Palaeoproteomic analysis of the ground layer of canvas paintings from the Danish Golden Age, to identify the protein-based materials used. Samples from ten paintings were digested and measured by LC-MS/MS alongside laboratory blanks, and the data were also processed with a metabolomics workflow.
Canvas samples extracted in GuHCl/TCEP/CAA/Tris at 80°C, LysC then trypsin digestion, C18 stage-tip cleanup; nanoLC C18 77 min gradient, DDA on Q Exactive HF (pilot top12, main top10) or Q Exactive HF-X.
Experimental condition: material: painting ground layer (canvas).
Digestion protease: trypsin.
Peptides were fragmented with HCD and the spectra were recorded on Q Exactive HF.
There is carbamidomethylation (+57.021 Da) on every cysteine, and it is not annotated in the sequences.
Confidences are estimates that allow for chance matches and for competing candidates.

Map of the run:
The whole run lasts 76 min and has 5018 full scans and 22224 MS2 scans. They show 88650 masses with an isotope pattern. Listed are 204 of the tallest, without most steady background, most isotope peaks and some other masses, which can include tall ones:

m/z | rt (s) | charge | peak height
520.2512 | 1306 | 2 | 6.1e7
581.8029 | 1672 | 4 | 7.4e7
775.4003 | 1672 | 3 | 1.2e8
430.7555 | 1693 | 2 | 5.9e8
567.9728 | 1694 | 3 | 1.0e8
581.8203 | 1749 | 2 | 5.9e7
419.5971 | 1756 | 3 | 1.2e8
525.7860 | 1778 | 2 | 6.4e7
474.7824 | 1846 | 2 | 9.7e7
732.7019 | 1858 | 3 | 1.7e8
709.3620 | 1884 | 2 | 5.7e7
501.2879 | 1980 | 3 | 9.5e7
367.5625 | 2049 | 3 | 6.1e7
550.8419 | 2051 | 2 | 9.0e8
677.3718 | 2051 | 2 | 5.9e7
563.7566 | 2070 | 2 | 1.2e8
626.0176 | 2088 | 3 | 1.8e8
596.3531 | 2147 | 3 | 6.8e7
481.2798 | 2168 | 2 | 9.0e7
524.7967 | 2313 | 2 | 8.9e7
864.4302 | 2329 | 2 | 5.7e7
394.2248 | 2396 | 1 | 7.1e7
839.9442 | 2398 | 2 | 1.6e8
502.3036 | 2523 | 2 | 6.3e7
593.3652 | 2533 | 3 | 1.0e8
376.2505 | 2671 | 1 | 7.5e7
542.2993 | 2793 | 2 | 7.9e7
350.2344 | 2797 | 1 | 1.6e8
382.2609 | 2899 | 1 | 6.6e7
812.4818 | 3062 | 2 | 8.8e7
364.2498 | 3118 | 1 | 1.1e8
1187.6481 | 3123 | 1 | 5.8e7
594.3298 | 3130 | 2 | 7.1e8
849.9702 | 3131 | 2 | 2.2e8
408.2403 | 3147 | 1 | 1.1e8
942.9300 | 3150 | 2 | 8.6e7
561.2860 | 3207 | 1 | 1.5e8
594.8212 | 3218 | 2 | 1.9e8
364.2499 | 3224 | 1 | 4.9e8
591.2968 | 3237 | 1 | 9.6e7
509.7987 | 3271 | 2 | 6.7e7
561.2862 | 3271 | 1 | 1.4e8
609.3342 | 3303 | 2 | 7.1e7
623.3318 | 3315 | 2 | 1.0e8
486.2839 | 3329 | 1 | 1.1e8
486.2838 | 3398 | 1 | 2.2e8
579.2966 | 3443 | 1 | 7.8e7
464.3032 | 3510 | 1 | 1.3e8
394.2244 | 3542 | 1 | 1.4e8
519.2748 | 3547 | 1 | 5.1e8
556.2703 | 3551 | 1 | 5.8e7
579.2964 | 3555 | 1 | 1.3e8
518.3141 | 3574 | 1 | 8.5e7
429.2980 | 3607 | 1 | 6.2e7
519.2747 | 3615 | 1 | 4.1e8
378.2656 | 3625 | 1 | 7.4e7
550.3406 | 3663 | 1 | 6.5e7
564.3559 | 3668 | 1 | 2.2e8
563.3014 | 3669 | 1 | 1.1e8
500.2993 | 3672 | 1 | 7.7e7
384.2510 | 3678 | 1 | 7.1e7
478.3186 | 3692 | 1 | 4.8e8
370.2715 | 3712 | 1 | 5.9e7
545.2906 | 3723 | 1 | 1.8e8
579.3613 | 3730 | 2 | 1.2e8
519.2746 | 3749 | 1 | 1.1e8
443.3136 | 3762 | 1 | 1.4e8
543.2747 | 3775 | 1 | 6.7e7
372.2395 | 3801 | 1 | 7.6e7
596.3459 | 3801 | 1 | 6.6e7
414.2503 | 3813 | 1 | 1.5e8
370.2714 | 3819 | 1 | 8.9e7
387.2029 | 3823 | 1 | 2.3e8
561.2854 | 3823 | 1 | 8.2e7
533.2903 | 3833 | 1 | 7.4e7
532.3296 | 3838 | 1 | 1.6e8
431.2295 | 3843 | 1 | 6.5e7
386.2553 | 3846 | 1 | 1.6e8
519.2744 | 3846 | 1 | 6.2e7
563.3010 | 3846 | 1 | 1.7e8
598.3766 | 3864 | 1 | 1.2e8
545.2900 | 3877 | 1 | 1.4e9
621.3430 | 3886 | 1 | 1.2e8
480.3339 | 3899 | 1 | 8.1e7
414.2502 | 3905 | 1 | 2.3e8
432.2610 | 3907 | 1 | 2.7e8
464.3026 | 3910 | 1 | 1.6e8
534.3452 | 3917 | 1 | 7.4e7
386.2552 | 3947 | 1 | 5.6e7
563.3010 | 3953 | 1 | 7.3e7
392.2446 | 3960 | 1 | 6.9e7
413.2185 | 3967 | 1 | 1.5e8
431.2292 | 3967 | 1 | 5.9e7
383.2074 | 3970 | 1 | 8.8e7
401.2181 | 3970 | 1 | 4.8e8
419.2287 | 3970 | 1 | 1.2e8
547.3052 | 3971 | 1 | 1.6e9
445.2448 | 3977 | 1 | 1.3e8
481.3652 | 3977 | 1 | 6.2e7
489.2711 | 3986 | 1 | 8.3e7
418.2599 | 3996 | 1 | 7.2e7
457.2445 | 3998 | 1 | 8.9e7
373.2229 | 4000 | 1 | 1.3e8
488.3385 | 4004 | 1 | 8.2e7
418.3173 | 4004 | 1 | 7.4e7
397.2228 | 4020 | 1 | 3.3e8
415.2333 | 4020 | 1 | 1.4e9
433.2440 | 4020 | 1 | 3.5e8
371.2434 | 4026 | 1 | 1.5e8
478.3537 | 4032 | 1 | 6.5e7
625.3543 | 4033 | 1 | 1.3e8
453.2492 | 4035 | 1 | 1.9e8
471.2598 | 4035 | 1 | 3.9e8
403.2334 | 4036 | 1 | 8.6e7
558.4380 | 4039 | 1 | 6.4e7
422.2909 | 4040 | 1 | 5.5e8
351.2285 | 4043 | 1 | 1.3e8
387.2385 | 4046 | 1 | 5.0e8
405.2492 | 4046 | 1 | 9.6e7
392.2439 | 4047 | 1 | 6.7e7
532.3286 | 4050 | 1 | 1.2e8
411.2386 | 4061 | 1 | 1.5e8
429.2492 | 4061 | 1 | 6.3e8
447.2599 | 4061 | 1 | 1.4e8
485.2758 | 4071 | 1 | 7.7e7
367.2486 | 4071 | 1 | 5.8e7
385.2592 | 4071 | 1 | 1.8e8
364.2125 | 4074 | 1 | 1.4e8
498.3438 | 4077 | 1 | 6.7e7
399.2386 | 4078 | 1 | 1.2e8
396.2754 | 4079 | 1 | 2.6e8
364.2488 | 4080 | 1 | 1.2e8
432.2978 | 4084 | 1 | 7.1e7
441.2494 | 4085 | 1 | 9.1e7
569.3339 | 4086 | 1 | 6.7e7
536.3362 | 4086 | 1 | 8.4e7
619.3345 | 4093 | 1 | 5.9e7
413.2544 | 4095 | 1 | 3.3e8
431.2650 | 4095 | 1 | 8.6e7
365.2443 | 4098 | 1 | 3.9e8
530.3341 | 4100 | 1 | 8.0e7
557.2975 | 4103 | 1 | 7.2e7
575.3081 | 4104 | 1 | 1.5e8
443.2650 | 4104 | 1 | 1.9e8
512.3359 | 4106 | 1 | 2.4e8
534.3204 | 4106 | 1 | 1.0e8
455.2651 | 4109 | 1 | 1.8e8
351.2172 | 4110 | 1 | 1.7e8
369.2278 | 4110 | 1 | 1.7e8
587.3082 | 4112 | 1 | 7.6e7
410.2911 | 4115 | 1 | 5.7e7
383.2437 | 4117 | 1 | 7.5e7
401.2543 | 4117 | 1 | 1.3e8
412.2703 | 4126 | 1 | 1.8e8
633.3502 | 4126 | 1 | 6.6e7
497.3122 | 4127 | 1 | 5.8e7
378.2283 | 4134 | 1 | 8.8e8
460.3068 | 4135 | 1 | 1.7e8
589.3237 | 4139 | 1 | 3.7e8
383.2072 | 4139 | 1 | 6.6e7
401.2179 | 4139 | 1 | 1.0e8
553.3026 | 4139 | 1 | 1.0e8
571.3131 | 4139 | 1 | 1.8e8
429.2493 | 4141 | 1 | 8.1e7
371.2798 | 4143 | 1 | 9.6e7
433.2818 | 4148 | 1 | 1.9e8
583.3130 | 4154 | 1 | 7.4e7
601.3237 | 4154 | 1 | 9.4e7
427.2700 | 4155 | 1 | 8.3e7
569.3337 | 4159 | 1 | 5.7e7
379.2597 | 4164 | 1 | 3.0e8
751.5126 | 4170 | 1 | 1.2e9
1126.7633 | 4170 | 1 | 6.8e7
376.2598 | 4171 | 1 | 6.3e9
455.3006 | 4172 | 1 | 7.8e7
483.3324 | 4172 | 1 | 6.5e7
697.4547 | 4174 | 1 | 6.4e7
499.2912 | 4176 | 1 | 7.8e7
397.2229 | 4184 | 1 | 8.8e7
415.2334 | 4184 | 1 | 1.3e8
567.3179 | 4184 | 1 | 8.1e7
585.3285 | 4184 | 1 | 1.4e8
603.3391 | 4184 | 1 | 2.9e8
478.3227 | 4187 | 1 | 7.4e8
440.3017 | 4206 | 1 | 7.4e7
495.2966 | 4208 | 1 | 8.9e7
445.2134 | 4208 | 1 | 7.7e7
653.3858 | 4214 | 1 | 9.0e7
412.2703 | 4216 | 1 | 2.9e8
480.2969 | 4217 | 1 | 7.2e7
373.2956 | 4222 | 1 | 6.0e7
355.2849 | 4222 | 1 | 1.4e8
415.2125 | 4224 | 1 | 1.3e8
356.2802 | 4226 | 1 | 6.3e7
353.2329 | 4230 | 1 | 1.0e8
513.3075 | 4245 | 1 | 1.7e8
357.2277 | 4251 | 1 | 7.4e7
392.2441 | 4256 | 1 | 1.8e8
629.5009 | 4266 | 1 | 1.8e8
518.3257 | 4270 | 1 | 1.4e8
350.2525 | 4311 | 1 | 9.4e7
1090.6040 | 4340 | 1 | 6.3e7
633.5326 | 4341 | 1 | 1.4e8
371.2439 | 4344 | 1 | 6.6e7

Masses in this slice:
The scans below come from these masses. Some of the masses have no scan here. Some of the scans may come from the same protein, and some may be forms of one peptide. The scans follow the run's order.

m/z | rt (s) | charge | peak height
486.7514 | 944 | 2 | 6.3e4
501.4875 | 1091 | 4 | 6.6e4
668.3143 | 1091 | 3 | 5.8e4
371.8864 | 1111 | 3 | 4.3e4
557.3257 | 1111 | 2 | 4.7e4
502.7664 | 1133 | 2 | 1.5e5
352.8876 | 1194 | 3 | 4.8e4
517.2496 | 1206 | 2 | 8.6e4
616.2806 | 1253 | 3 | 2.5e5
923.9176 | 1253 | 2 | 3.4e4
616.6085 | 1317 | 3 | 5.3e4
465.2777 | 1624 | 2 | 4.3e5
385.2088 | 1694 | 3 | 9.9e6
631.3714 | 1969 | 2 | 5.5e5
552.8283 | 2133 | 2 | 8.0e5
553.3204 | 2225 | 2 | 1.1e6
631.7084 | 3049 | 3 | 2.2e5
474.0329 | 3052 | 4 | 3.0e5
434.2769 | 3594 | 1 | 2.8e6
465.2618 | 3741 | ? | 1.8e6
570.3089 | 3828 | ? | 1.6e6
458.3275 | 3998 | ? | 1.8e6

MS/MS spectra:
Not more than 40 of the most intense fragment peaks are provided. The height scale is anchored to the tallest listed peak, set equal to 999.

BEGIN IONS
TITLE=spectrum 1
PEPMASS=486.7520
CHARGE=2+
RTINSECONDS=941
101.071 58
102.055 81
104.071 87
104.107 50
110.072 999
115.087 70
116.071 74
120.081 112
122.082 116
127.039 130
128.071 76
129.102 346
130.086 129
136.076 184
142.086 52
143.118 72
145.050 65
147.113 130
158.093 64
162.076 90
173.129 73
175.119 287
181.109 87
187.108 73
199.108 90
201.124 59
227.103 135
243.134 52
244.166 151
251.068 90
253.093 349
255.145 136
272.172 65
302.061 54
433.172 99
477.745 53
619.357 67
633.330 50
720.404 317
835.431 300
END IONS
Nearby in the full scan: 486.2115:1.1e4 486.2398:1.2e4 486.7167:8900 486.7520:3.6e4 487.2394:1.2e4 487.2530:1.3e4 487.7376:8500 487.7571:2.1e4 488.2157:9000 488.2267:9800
Annotated peaks: 110.072 (immonium H), 136.076 (immonium Y), 158.093 (y_1-NH3), 175.119 (y_1), 253.093 (b_2), 255.145 (y_2-NH3), 272.172 (y_2), 477.745 (parent-H2O^2), 619.357 (y_5), 720.404 (y_6), 835.431 (y_7)
Peptide call: HDTALYPR (prob. 0.99)
Source protein: Oxygen-dependent coproporphyrinogen-III oxidase (HEM13, P11353, Saccharomyces cerevisiae)

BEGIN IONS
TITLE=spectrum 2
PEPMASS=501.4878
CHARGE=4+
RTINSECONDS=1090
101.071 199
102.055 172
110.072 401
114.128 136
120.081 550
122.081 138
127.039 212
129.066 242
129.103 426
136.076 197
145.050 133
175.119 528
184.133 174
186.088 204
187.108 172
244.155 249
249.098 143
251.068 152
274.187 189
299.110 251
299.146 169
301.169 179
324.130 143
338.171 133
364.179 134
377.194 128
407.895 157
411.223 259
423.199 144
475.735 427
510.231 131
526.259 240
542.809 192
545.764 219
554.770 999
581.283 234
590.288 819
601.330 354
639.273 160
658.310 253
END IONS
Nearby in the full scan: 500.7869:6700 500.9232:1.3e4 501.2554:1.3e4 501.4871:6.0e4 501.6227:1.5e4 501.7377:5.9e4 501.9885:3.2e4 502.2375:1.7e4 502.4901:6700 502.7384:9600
Annotated peaks: 101.071 (immonium Q), 102.055 (a_1), 110.072 (immonium H), 120.081 (immonium F), 129.066 (int(AG)), 175.119 (y_1), 186.088 (int(GQ)), 187.108 (int(VS)), 249.098 (b_2-H2O), 324.130 (b_3), 338.171 (y_5^2), 423.199 (b_4), 475.735 (y_8^2), 510.231 (b_5), 526.259 (y_9^2), 545.764 (y_10-H2O^2), 554.770 (y_10^2), 581.283 (y_11-H2O^2), 590.288 (y_11^2), 639.273 (b_6), 658.310 (y_5-NH3)
Peptide call: EHGVSEGQAGTGAFPSCRR (prob. 0.99)
Source protein: Alpha-amylase inhibitor 0.53 (P01084, Triticum aestivum)

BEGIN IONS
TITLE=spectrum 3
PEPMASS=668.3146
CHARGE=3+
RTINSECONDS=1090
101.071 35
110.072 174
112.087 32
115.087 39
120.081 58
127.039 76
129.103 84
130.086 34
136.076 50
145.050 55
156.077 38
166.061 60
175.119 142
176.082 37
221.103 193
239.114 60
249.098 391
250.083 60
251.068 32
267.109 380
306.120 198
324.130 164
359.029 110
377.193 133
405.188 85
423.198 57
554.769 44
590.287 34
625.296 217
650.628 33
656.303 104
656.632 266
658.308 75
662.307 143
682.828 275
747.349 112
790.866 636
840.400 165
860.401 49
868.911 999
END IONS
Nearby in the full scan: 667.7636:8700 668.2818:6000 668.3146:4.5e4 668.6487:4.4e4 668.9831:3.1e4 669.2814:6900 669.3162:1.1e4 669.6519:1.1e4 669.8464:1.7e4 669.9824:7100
The same neutral mass as scan 2, in a different charge state and at about the same time. Recurring here: scan 2's b_3, b_4, y_1, y_10^2 and y_11^2.
Annotated peaks: 101.071 (immonium Q), 110.072 (immonium H), 112.087 (immonium R-NH3), 120.081 (immonium F), 175.119 (y_1), 239.114 (a_2), 249.098 (b_2-H2O), 267.109 (b_2), 306.120 (b_3-H2O), 324.130 (b_3), 405.188 (b_4-H2O), 423.198 (b_4), 554.769 (y_10^2), 590.287 (y_11^2), 625.296 (y_18^3), 658.308 (y_5-NH3), 662.307 (parent-H2O^3), 682.828 (y_13^2), 747.349 (y_14^2), 790.866 (y_15^2), 840.400 (y_16^2), 860.401 (y_17-NH3^2), 868.911 (y_17^2)
Peptide call: EHGVSEGQAGTGAFPSCRR (prob. 0.90)
Source protein: Alpha-amylase inhibitor 0.53 (P01084, Triticum aestivum)

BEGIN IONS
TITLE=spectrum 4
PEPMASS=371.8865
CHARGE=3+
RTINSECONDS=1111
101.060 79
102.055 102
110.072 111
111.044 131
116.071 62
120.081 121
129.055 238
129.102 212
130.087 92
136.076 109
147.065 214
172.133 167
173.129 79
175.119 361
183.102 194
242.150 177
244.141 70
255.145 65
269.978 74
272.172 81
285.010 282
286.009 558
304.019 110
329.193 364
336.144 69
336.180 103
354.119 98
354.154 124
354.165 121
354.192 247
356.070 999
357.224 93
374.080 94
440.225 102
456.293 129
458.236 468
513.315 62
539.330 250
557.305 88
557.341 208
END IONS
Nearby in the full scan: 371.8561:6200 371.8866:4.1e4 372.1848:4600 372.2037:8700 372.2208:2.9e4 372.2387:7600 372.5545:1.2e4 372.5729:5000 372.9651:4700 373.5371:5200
Annotated peaks: 102.055 (immonium E), 175.119 (y_1), 244.141 (b_2), 255.145 (y_2-NH3), 272.172 (y_2), 329.193 (y_3), 357.224 (b_3), 440.225 (y_4-H2O), 456.293 (b_4), 458.236 (y_4), 539.330 (b_5-H2O), 557.305 (y_5), 557.341 (b_5)
Peptide call: SRIVTVEGPR (prob. 0.99)
Source protein: Predicted protein (F2E5F9, Hordeum vulgare)

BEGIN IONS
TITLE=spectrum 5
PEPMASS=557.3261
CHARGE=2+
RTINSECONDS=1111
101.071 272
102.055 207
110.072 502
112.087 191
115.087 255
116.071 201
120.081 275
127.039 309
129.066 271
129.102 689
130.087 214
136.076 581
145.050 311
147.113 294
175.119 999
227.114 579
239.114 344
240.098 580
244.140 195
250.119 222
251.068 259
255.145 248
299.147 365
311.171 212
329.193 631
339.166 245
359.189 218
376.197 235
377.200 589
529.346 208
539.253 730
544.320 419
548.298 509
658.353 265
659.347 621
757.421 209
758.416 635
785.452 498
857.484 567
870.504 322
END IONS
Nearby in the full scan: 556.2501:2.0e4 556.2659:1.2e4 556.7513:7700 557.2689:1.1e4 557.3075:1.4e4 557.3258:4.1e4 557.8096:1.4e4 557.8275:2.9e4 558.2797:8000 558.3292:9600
The same neutral mass as scan 4, at another charge and at about the same time. The peaks in common include that scan's b_2, y_1 and y_3.
Annotated peaks: 102.055 (immonium E), 112.087 (immonium R-NH3), 175.119 (y_1), 227.114 (b_2-NH3), 244.140 (b_2), 255.145 (y_2-NH3), 329.193 (y_3), 658.353 (y_6), 757.421 (y_7), 785.452 (b_7), 870.504 (y_8)
Peptide call: SRIVTVEGPR (prob. 0.99)
Source protein: Predicted protein (F2E5F9, Hordeum vulgare)

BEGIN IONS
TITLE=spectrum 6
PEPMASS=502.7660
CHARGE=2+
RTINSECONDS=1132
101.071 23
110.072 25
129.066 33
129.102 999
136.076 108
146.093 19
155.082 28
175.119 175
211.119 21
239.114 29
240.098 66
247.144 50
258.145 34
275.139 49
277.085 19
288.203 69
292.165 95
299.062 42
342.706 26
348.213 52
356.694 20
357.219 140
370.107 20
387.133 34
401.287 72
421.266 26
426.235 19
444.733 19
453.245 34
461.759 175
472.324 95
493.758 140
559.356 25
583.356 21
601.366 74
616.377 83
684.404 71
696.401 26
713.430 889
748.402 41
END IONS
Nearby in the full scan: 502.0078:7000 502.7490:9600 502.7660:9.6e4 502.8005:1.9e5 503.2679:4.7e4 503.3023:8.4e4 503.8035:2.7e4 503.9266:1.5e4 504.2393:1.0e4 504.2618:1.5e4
Annotated peaks: 101.071 (a_1), 175.119 (y_1), 239.114 (b_2-H2O), 240.098 (b_2-NH3), 288.203 (y_2), 387.133 (b_3-NH3), 401.287 (y_3), 472.324 (y_4), 493.758 (parent-H2O^2), 583.356 (y_5-H2O), 601.366 (y_5), 684.404 (y_6-CH4SO), 748.402 (y_6)
Peptide call: QQM[Oxidation]EALIR (prob. 0.99)
Source protein: Oxygen-dependent coproporphyrinogen-III oxidase (HEM13, P11353, Saccharomyces cerevisiae)

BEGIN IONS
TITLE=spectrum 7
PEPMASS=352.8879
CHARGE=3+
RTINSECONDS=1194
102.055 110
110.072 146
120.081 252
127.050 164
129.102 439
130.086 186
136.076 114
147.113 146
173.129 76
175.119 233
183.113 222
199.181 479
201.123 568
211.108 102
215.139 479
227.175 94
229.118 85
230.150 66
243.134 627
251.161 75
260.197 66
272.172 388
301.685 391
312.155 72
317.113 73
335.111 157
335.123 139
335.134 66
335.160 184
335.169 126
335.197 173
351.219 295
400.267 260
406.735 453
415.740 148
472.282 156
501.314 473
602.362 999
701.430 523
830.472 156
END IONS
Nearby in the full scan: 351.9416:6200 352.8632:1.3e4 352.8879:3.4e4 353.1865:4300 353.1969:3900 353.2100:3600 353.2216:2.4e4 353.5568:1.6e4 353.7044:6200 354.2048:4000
Annotated peaks: 102.055 (immonium E), 173.129 (int(VT-CO)), 175.119 (y_1), 183.113 (int(VT-H2O)), 199.181 (a_2), 201.123 (int(VT)), 211.108 (int(EV-H2O)), 215.139 (int(LE-CO)), 227.175 (b_2), 229.118 (int(EV)), 230.150 (int(TK)), 243.134 (int(LE)), 251.161 (y_4^2), 272.172 (y_2), 301.685 (y_5^2), 351.219 (y_6^2), 400.267 (y_3), 406.735 (y_7-H2O^2), 415.740 (y_7^2), 472.282 (y_8^2), 501.314 (y_4), 602.362 (y_5), 701.430 (y_6), 830.472 (y_7)
Peptide call: LLEVTTKPR (prob. 0.99)
Source protein: Oxygen-dependent coproporphyrinogen-III oxidase (HEM13, P11353, Saccharomyces cerevisiae)

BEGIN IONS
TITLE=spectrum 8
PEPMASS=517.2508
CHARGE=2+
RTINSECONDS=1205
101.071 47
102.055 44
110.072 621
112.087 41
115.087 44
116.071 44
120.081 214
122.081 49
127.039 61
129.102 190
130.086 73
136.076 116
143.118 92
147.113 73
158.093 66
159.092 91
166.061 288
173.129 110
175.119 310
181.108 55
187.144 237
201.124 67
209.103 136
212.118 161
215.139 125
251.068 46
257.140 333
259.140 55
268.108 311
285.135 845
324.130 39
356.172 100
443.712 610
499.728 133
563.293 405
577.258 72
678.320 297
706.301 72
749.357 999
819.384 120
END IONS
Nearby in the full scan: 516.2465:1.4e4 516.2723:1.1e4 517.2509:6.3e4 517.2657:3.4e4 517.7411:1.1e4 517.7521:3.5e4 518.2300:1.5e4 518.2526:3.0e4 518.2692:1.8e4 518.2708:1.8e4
Annotated peaks: 110.072 (immonium H), 112.087 (immonium R-NH3), 120.081 (immonium F), 158.093 (y_1-NH3), 159.092 (immonium W), 175.119 (y_1), 181.108 (int(HA-CO)), 209.103 (int(HA)), 257.140 (a_2), 259.140 (y_2-NH3), 285.135 (b_2), 324.130 (int(HAD)), 356.172 (b_3), 443.712 (y_7^2), 563.293 (y_4), 678.320 (y_5), 749.357 (y_6)
Peptide call: FHADTWTR (prob. 0.99)
Source protein: Oxygen-dependent coproporphyrinogen-III oxidase (HEM13, P11353, Saccharomyces cerevisiae)

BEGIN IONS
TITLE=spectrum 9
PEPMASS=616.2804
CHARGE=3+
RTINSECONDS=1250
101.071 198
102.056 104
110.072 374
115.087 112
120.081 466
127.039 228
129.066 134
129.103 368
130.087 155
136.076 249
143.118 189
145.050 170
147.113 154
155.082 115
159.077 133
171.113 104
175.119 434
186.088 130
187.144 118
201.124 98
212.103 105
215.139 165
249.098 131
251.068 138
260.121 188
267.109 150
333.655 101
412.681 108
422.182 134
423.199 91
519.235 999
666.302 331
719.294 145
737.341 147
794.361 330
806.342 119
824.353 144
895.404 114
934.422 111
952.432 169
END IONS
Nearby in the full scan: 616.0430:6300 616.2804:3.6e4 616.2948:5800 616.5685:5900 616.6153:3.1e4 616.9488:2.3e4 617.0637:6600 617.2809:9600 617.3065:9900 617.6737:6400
Against scan 3, the neutral mass is about 156.10 Da lighter. Shared peaks include scan 3's b_2, b_4 and y_1.
Annotated peaks: 101.071 (immonium Q), 102.056 (a_1), 110.072 (immonium H), 120.081 (immonium F), 129.066 (int(AG)), 159.077 (int(GT)), 175.119 (y_1), 186.088 (int(GQ)), 212.103 (b_4^2), 249.098 (b_2-H2O), 260.121 (y_4^2), 267.109 (b_2), 333.655 (y_5^2), 412.681 (b_8^2), 422.182 (y_3), 423.199 (b_4), 519.235 (y_4), 666.302 (y_5), 737.341 (y_6), 794.361 (y_7), 806.342 (b_8-H2O), 824.353 (b_8), 934.422 (y_9-H2O), 952.432 (y_9)
Peptide call: EHGVSEGQAGTGAFPSCR (prob. 0.99)
Source protein: Alpha-amylase inhibitor 0.53 (P01084, Triticum aestivum)

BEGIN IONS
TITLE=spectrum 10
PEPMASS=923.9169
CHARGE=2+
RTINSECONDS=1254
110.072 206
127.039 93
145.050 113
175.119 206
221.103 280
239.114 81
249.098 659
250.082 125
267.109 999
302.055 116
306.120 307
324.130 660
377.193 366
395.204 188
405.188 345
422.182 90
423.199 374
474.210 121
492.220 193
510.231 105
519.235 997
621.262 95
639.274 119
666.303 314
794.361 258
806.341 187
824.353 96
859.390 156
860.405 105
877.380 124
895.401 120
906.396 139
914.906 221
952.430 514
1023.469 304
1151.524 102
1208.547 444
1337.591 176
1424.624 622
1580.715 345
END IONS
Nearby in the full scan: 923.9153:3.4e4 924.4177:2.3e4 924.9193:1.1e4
Same neutral mass as scan 9, at another charge and at about the same time. The peaks in common include scan 9's b_2, b_4, b_8, y_1, y_3, y_4, y_5 and y_7.
Annotated peaks: 110.072 (immonium H), 175.119 (y_1), 239.114 (a_2), 249.098 (b_2-H2O), 267.109 (b_2), 306.120 (b_3-H2O), 324.130 (b_3), 395.204 (a_4), 405.188 (b_4-H2O), 422.182 (y_3), 423.199 (b_4), 492.220 (b_5-H2O), 510.231 (b_5), 519.235 (y_4), 621.262 (b_6-H2O), 639.274 (b_6), 666.303 (y_5), 794.361 (y_7), 806.341 (b_8-H2O), 824.353 (b_8), 859.390 (y_17^2), 877.380 (b_9-H2O), 914.906 (parent-H2O^2), 1023.469 (y_10), 1151.524 (y_11), 1208.547 (y_12), 1337.591 (y_13), 1424.624 (y_14), 1580.715 (y_16)
Peptide call: EHGVSEGQAGTGAFPSCR (prob. 0.99)
Source protein: Alpha-amylase inhibitor 0.53 (P01084, Triticum aestivum)

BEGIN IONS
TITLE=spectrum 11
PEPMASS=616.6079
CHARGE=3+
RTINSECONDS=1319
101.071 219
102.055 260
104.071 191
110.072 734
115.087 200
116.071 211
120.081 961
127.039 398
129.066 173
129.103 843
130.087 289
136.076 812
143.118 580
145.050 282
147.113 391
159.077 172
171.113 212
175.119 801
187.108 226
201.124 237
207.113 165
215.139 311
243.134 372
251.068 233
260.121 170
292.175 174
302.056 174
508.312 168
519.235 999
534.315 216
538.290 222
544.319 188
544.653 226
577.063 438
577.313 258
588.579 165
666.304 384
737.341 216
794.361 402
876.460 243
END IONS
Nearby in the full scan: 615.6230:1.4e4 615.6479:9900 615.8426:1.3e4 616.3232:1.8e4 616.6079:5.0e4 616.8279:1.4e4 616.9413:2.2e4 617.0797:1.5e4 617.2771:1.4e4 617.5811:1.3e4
Relative to scan 9, this peptide measures about 0.98 Da heavier. The peaks in common include that scan's y_1, y_4, y_4^2, y_5, y_6 and y_7.
Annotated peaks: 102.055 (a_1), 110.072 (immonium H), 120.081 (immonium F), 175.119 (y_1), 260.121 (y_4^2), 519.235 (y_4), 666.304 (y_5), 737.341 (y_6), 794.361 (y_7)
Peptide call: EHGVSEGQ[Deamidated]AGTGAFPSCR (prob. 0.80)
Source protein: Alpha-amylase inhibitor 0.53 (P01084, Triticum aestivum), if the peptide is right

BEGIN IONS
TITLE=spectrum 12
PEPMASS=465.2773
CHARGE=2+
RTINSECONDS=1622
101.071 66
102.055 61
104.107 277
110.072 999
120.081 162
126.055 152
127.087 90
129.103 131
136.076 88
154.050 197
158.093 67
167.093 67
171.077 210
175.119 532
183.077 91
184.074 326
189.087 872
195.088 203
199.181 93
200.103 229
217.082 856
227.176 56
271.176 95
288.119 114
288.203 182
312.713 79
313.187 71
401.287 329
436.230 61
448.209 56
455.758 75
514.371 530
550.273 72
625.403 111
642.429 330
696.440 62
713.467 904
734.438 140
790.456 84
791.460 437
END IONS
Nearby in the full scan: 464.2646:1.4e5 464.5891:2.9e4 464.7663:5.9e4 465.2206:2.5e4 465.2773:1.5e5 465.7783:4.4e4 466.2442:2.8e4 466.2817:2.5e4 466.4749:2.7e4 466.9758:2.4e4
Annotated peaks: 101.071 (immonium Q), 102.055 (immonium E), 158.093 (y_1-NH3), 175.119 (y_1), 189.087 (a_2), 199.181 (int(II-CO)), 200.103 (int(AQ)), 217.082 (b_2), 227.176 (int(II)), 271.176 (y_2-NH3), 288.119 (b_3), 288.203 (y_2), 313.187 (int(AQI)), 401.287 (y_3), 514.371 (y_4), 625.403 (y_5-NH3), 642.429 (y_5), 696.440 (y_6-NH3), 713.467 (y_6)
Peptide call: SEAQIILR (prob. 0.99)
Source protein: NADPH-dependent alpha-keto amide reductase (YDL124W, Q07551, Saccharomyces cerevisiae)

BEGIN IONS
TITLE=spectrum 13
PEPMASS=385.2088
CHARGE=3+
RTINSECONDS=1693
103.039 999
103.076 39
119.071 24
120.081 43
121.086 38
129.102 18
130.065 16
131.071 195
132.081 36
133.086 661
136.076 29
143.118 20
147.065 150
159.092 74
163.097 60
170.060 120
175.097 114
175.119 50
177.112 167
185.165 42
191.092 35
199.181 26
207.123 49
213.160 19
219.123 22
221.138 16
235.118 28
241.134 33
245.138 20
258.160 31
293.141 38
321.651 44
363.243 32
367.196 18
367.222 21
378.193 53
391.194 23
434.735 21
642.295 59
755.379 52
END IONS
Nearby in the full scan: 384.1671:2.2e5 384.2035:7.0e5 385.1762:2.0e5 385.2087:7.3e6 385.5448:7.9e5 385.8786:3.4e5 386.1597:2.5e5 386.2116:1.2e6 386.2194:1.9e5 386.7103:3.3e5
Annotated peaks: -
Peptide call: unassigned

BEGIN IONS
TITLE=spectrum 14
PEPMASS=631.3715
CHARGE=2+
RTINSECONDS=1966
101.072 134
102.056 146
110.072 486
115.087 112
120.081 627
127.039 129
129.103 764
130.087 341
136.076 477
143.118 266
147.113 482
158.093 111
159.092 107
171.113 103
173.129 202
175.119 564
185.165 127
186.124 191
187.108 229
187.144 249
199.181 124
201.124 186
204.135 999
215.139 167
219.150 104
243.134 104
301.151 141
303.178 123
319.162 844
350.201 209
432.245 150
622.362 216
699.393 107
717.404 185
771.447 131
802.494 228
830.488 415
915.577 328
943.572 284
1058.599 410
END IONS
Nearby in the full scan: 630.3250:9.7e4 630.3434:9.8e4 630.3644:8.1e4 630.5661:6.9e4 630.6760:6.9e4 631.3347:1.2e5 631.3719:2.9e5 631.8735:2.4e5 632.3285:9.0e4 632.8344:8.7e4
Annotated peaks: 120.081 (immonium F), 129.103 (y_1-H2O), 130.087 (y_1-NH3), 147.113 (y_1), 173.129 (int(VT-CO)), 186.124 (y_2-H2O), 187.108 (y_2-NH3), 187.144 (int(TL-CO)), 201.124 (int(VT)), 204.135 (y_2), 215.139 (int(TL)), 301.151 (y_3-H2O), 319.162 (y_3), 350.201 (b_6-H2O^2), 432.245 (y_4), 622.362 (parent-H2O^2), 699.393 (b_6-H2O), 717.404 (b_6), 802.494 (a_7), 830.488 (b_7), 915.577 (a_8), 943.572 (b_8), 1058.599 (b_9)
Peptide call: RFVNVTLIN[Deamidated]GK (prob. 0.99)
Source protein: 40S ribosomal protein S30 (RPS30A, A7A1H0, Saccharomyces cerevisiae)

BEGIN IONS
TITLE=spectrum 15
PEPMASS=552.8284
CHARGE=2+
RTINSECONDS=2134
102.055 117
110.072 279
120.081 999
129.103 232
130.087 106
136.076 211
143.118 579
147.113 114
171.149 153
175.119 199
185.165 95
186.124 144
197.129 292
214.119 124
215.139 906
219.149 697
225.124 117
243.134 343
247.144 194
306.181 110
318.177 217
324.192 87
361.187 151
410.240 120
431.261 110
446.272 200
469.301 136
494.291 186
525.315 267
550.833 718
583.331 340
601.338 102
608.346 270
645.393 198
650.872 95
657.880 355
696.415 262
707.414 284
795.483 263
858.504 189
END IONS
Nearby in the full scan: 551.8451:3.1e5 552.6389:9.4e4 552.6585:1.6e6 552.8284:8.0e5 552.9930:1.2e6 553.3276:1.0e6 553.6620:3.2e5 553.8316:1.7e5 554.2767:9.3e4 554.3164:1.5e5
Annotated peaks: 120.081 (immonium F), 129.103 (y_1-H2O), 130.087 (y_1-NH3), 147.113 (y_1), 186.124 (y_2-H2O), 219.149 (a_2), 247.144 (b_2), 318.177 (y_3), 361.187 (b_3), 431.261 (y_4), 645.393 (y_6), 858.504 (y_8)
Peptide call: FVNVTLINGK (prob. 0.99)
Source protein: 40S ribosomal protein S30 (RPS30A, A7A1H0, Saccharomyces cerevisiae)

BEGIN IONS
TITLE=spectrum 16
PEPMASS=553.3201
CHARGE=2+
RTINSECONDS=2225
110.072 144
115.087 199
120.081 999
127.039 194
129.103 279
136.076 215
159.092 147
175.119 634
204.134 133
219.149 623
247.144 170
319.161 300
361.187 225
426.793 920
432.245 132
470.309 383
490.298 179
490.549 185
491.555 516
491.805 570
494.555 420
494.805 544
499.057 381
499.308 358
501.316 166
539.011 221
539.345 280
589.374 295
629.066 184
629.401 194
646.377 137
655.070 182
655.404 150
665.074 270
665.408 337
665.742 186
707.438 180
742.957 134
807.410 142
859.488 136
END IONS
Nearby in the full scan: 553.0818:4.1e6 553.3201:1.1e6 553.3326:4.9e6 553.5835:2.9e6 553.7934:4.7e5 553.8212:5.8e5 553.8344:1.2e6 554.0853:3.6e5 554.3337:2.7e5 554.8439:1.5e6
Relative to scan 15, the neutral mass is about 0.98 Da heavier. Recurring here: scan 15's b_2 and b_3. Shifted by that mass: that scan's y_3 to 319.161, y_4 to 432.245, y_6 to 646.377, y_8 to 859.488.
Annotated peaks: 120.081 (immonium F), 129.103 (y_1-H2O), 204.134 (y_2), 219.149 (a_2), 247.144 (b_2), 319.161 (y_3), 361.187 (b_3), 432.245 (y_4), 646.377 (y_6), 859.488 (y_8)
Peptide call: FVNVTLIN[Deamidated]GK (prob. 0.90)
Source protein: 40S ribosomal protein S30 (RPS30A, A7A1H0, Saccharomyces cerevisiae)

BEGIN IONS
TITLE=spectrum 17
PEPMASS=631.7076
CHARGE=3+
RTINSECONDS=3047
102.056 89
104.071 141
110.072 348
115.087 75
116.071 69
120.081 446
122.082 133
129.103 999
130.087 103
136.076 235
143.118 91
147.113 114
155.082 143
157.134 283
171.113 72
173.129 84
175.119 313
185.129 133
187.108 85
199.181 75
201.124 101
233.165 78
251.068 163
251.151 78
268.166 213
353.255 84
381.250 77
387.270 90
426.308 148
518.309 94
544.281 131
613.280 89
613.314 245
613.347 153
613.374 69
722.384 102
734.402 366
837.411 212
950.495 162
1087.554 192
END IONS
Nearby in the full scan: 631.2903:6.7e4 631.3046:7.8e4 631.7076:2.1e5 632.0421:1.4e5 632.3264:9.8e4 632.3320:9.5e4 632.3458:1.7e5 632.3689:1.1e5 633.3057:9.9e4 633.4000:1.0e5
Annotated peaks: 102.056 (immonium E), 110.072 (immonium H), 136.076 (immonium Y), 157.134 (a_2), 175.119 (y_1), 185.129 (b_2), 268.166 (int(LPG)), 381.250 (int(LPGI)), 426.308 (b_4), 518.309 (int(PGIIH)), 544.281 (y_9^2), 613.374 (b_12-NH3^2), 722.384 (y_6), 734.402 (y_13^2), 837.411 (y_7), 950.495 (y_8), 1087.554 (y_9)
Peptide call: ALKLPGIIHIDAAEIYR (prob. 0.90)
Source protein: NADPH-dependent alpha-keto amide reductase (YDL124W, Q07551, Saccharomyces cerevisiae)

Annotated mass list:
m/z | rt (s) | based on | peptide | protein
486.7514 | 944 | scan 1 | HDTALYPR | HEM13
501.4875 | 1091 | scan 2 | EHGVSEGQAGTGAFPSCRR | Alpha-amylase inhibitor 0.53 (P01084)
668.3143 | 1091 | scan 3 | EHGVSEGQAGTGAFPSCRR | Alpha-amylase inhibitor 0.53 (P01084)
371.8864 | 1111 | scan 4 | SRIVTVEGPR | Predicted protein (F2E5F9)
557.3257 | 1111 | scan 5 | SRIVTVEGPR | Predicted protein (F2E5F9)
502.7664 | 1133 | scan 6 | QQM[Oxidation]EALIR | HEM13
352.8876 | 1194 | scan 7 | LLEVTTKPR | HEM13
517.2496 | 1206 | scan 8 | FHADTWTR | HEM13
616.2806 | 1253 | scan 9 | EHGVSEGQAGTGAFPSCR | Alpha-amylase inhibitor 0.53 (P01084)
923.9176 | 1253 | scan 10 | EHGVSEGQAGTGAFPSCR | Alpha-amylase inhibitor 0.53 (P01084)
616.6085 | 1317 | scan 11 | EHGVSEGQ[Deamidated]AGTGAFPSCR (uncertain) | Alpha-amylase inhibitor 0.53 (P01084), if the peptide is right
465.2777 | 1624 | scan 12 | SEAQIILR | YDL124W
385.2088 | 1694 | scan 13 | no label | -
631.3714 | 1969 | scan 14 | RFVNVTLIN[Deamidated]GK | RPS30A
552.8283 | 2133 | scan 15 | FVNVTLINGK | RPS30A
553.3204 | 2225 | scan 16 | FVNVTLIN[Deamidated]GK | RPS30A
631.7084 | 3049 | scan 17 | ALKLPGIIHIDAAEIYR | YDL124W
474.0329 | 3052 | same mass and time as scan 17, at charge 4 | ALKLPGIIHIDAAEIYR | YDL124W
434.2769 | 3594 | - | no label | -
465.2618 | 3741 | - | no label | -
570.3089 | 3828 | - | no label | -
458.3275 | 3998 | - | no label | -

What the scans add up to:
- Scans 1, 6, 7 and 8: 4 peptides of Oxygen-dependent coproporphyrinogen-III oxidase (HEM13, P11353, Saccharomyces cerevisiae). These scans cover residues 14-21, 39-46, 181-188 and 316-324 of its 328 residues.
- Scans 2, 3, 9 and 10: 2 peptides of Alpha-amylase inhibitor 0.53 (P01084, Triticum aestivum). These scans cover residues 67-85 of its 124 residues. Scan 11 may belong here too.
- Scans 12 and 17: 2 peptides of NADPH-dependent alpha-keto amide reductase (YDL124W, Q07551, Saccharomyces cerevisiae). These scans cover residues 49-65 and 239-246 of its 312 residues.
- Scans 14, 15 and 16: 2 peptides of 40S ribosomal protein S30 (RPS30A, A7A1H0, Saccharomyces cerevisiae). These scans cover residues 43-53 of its 63 residues.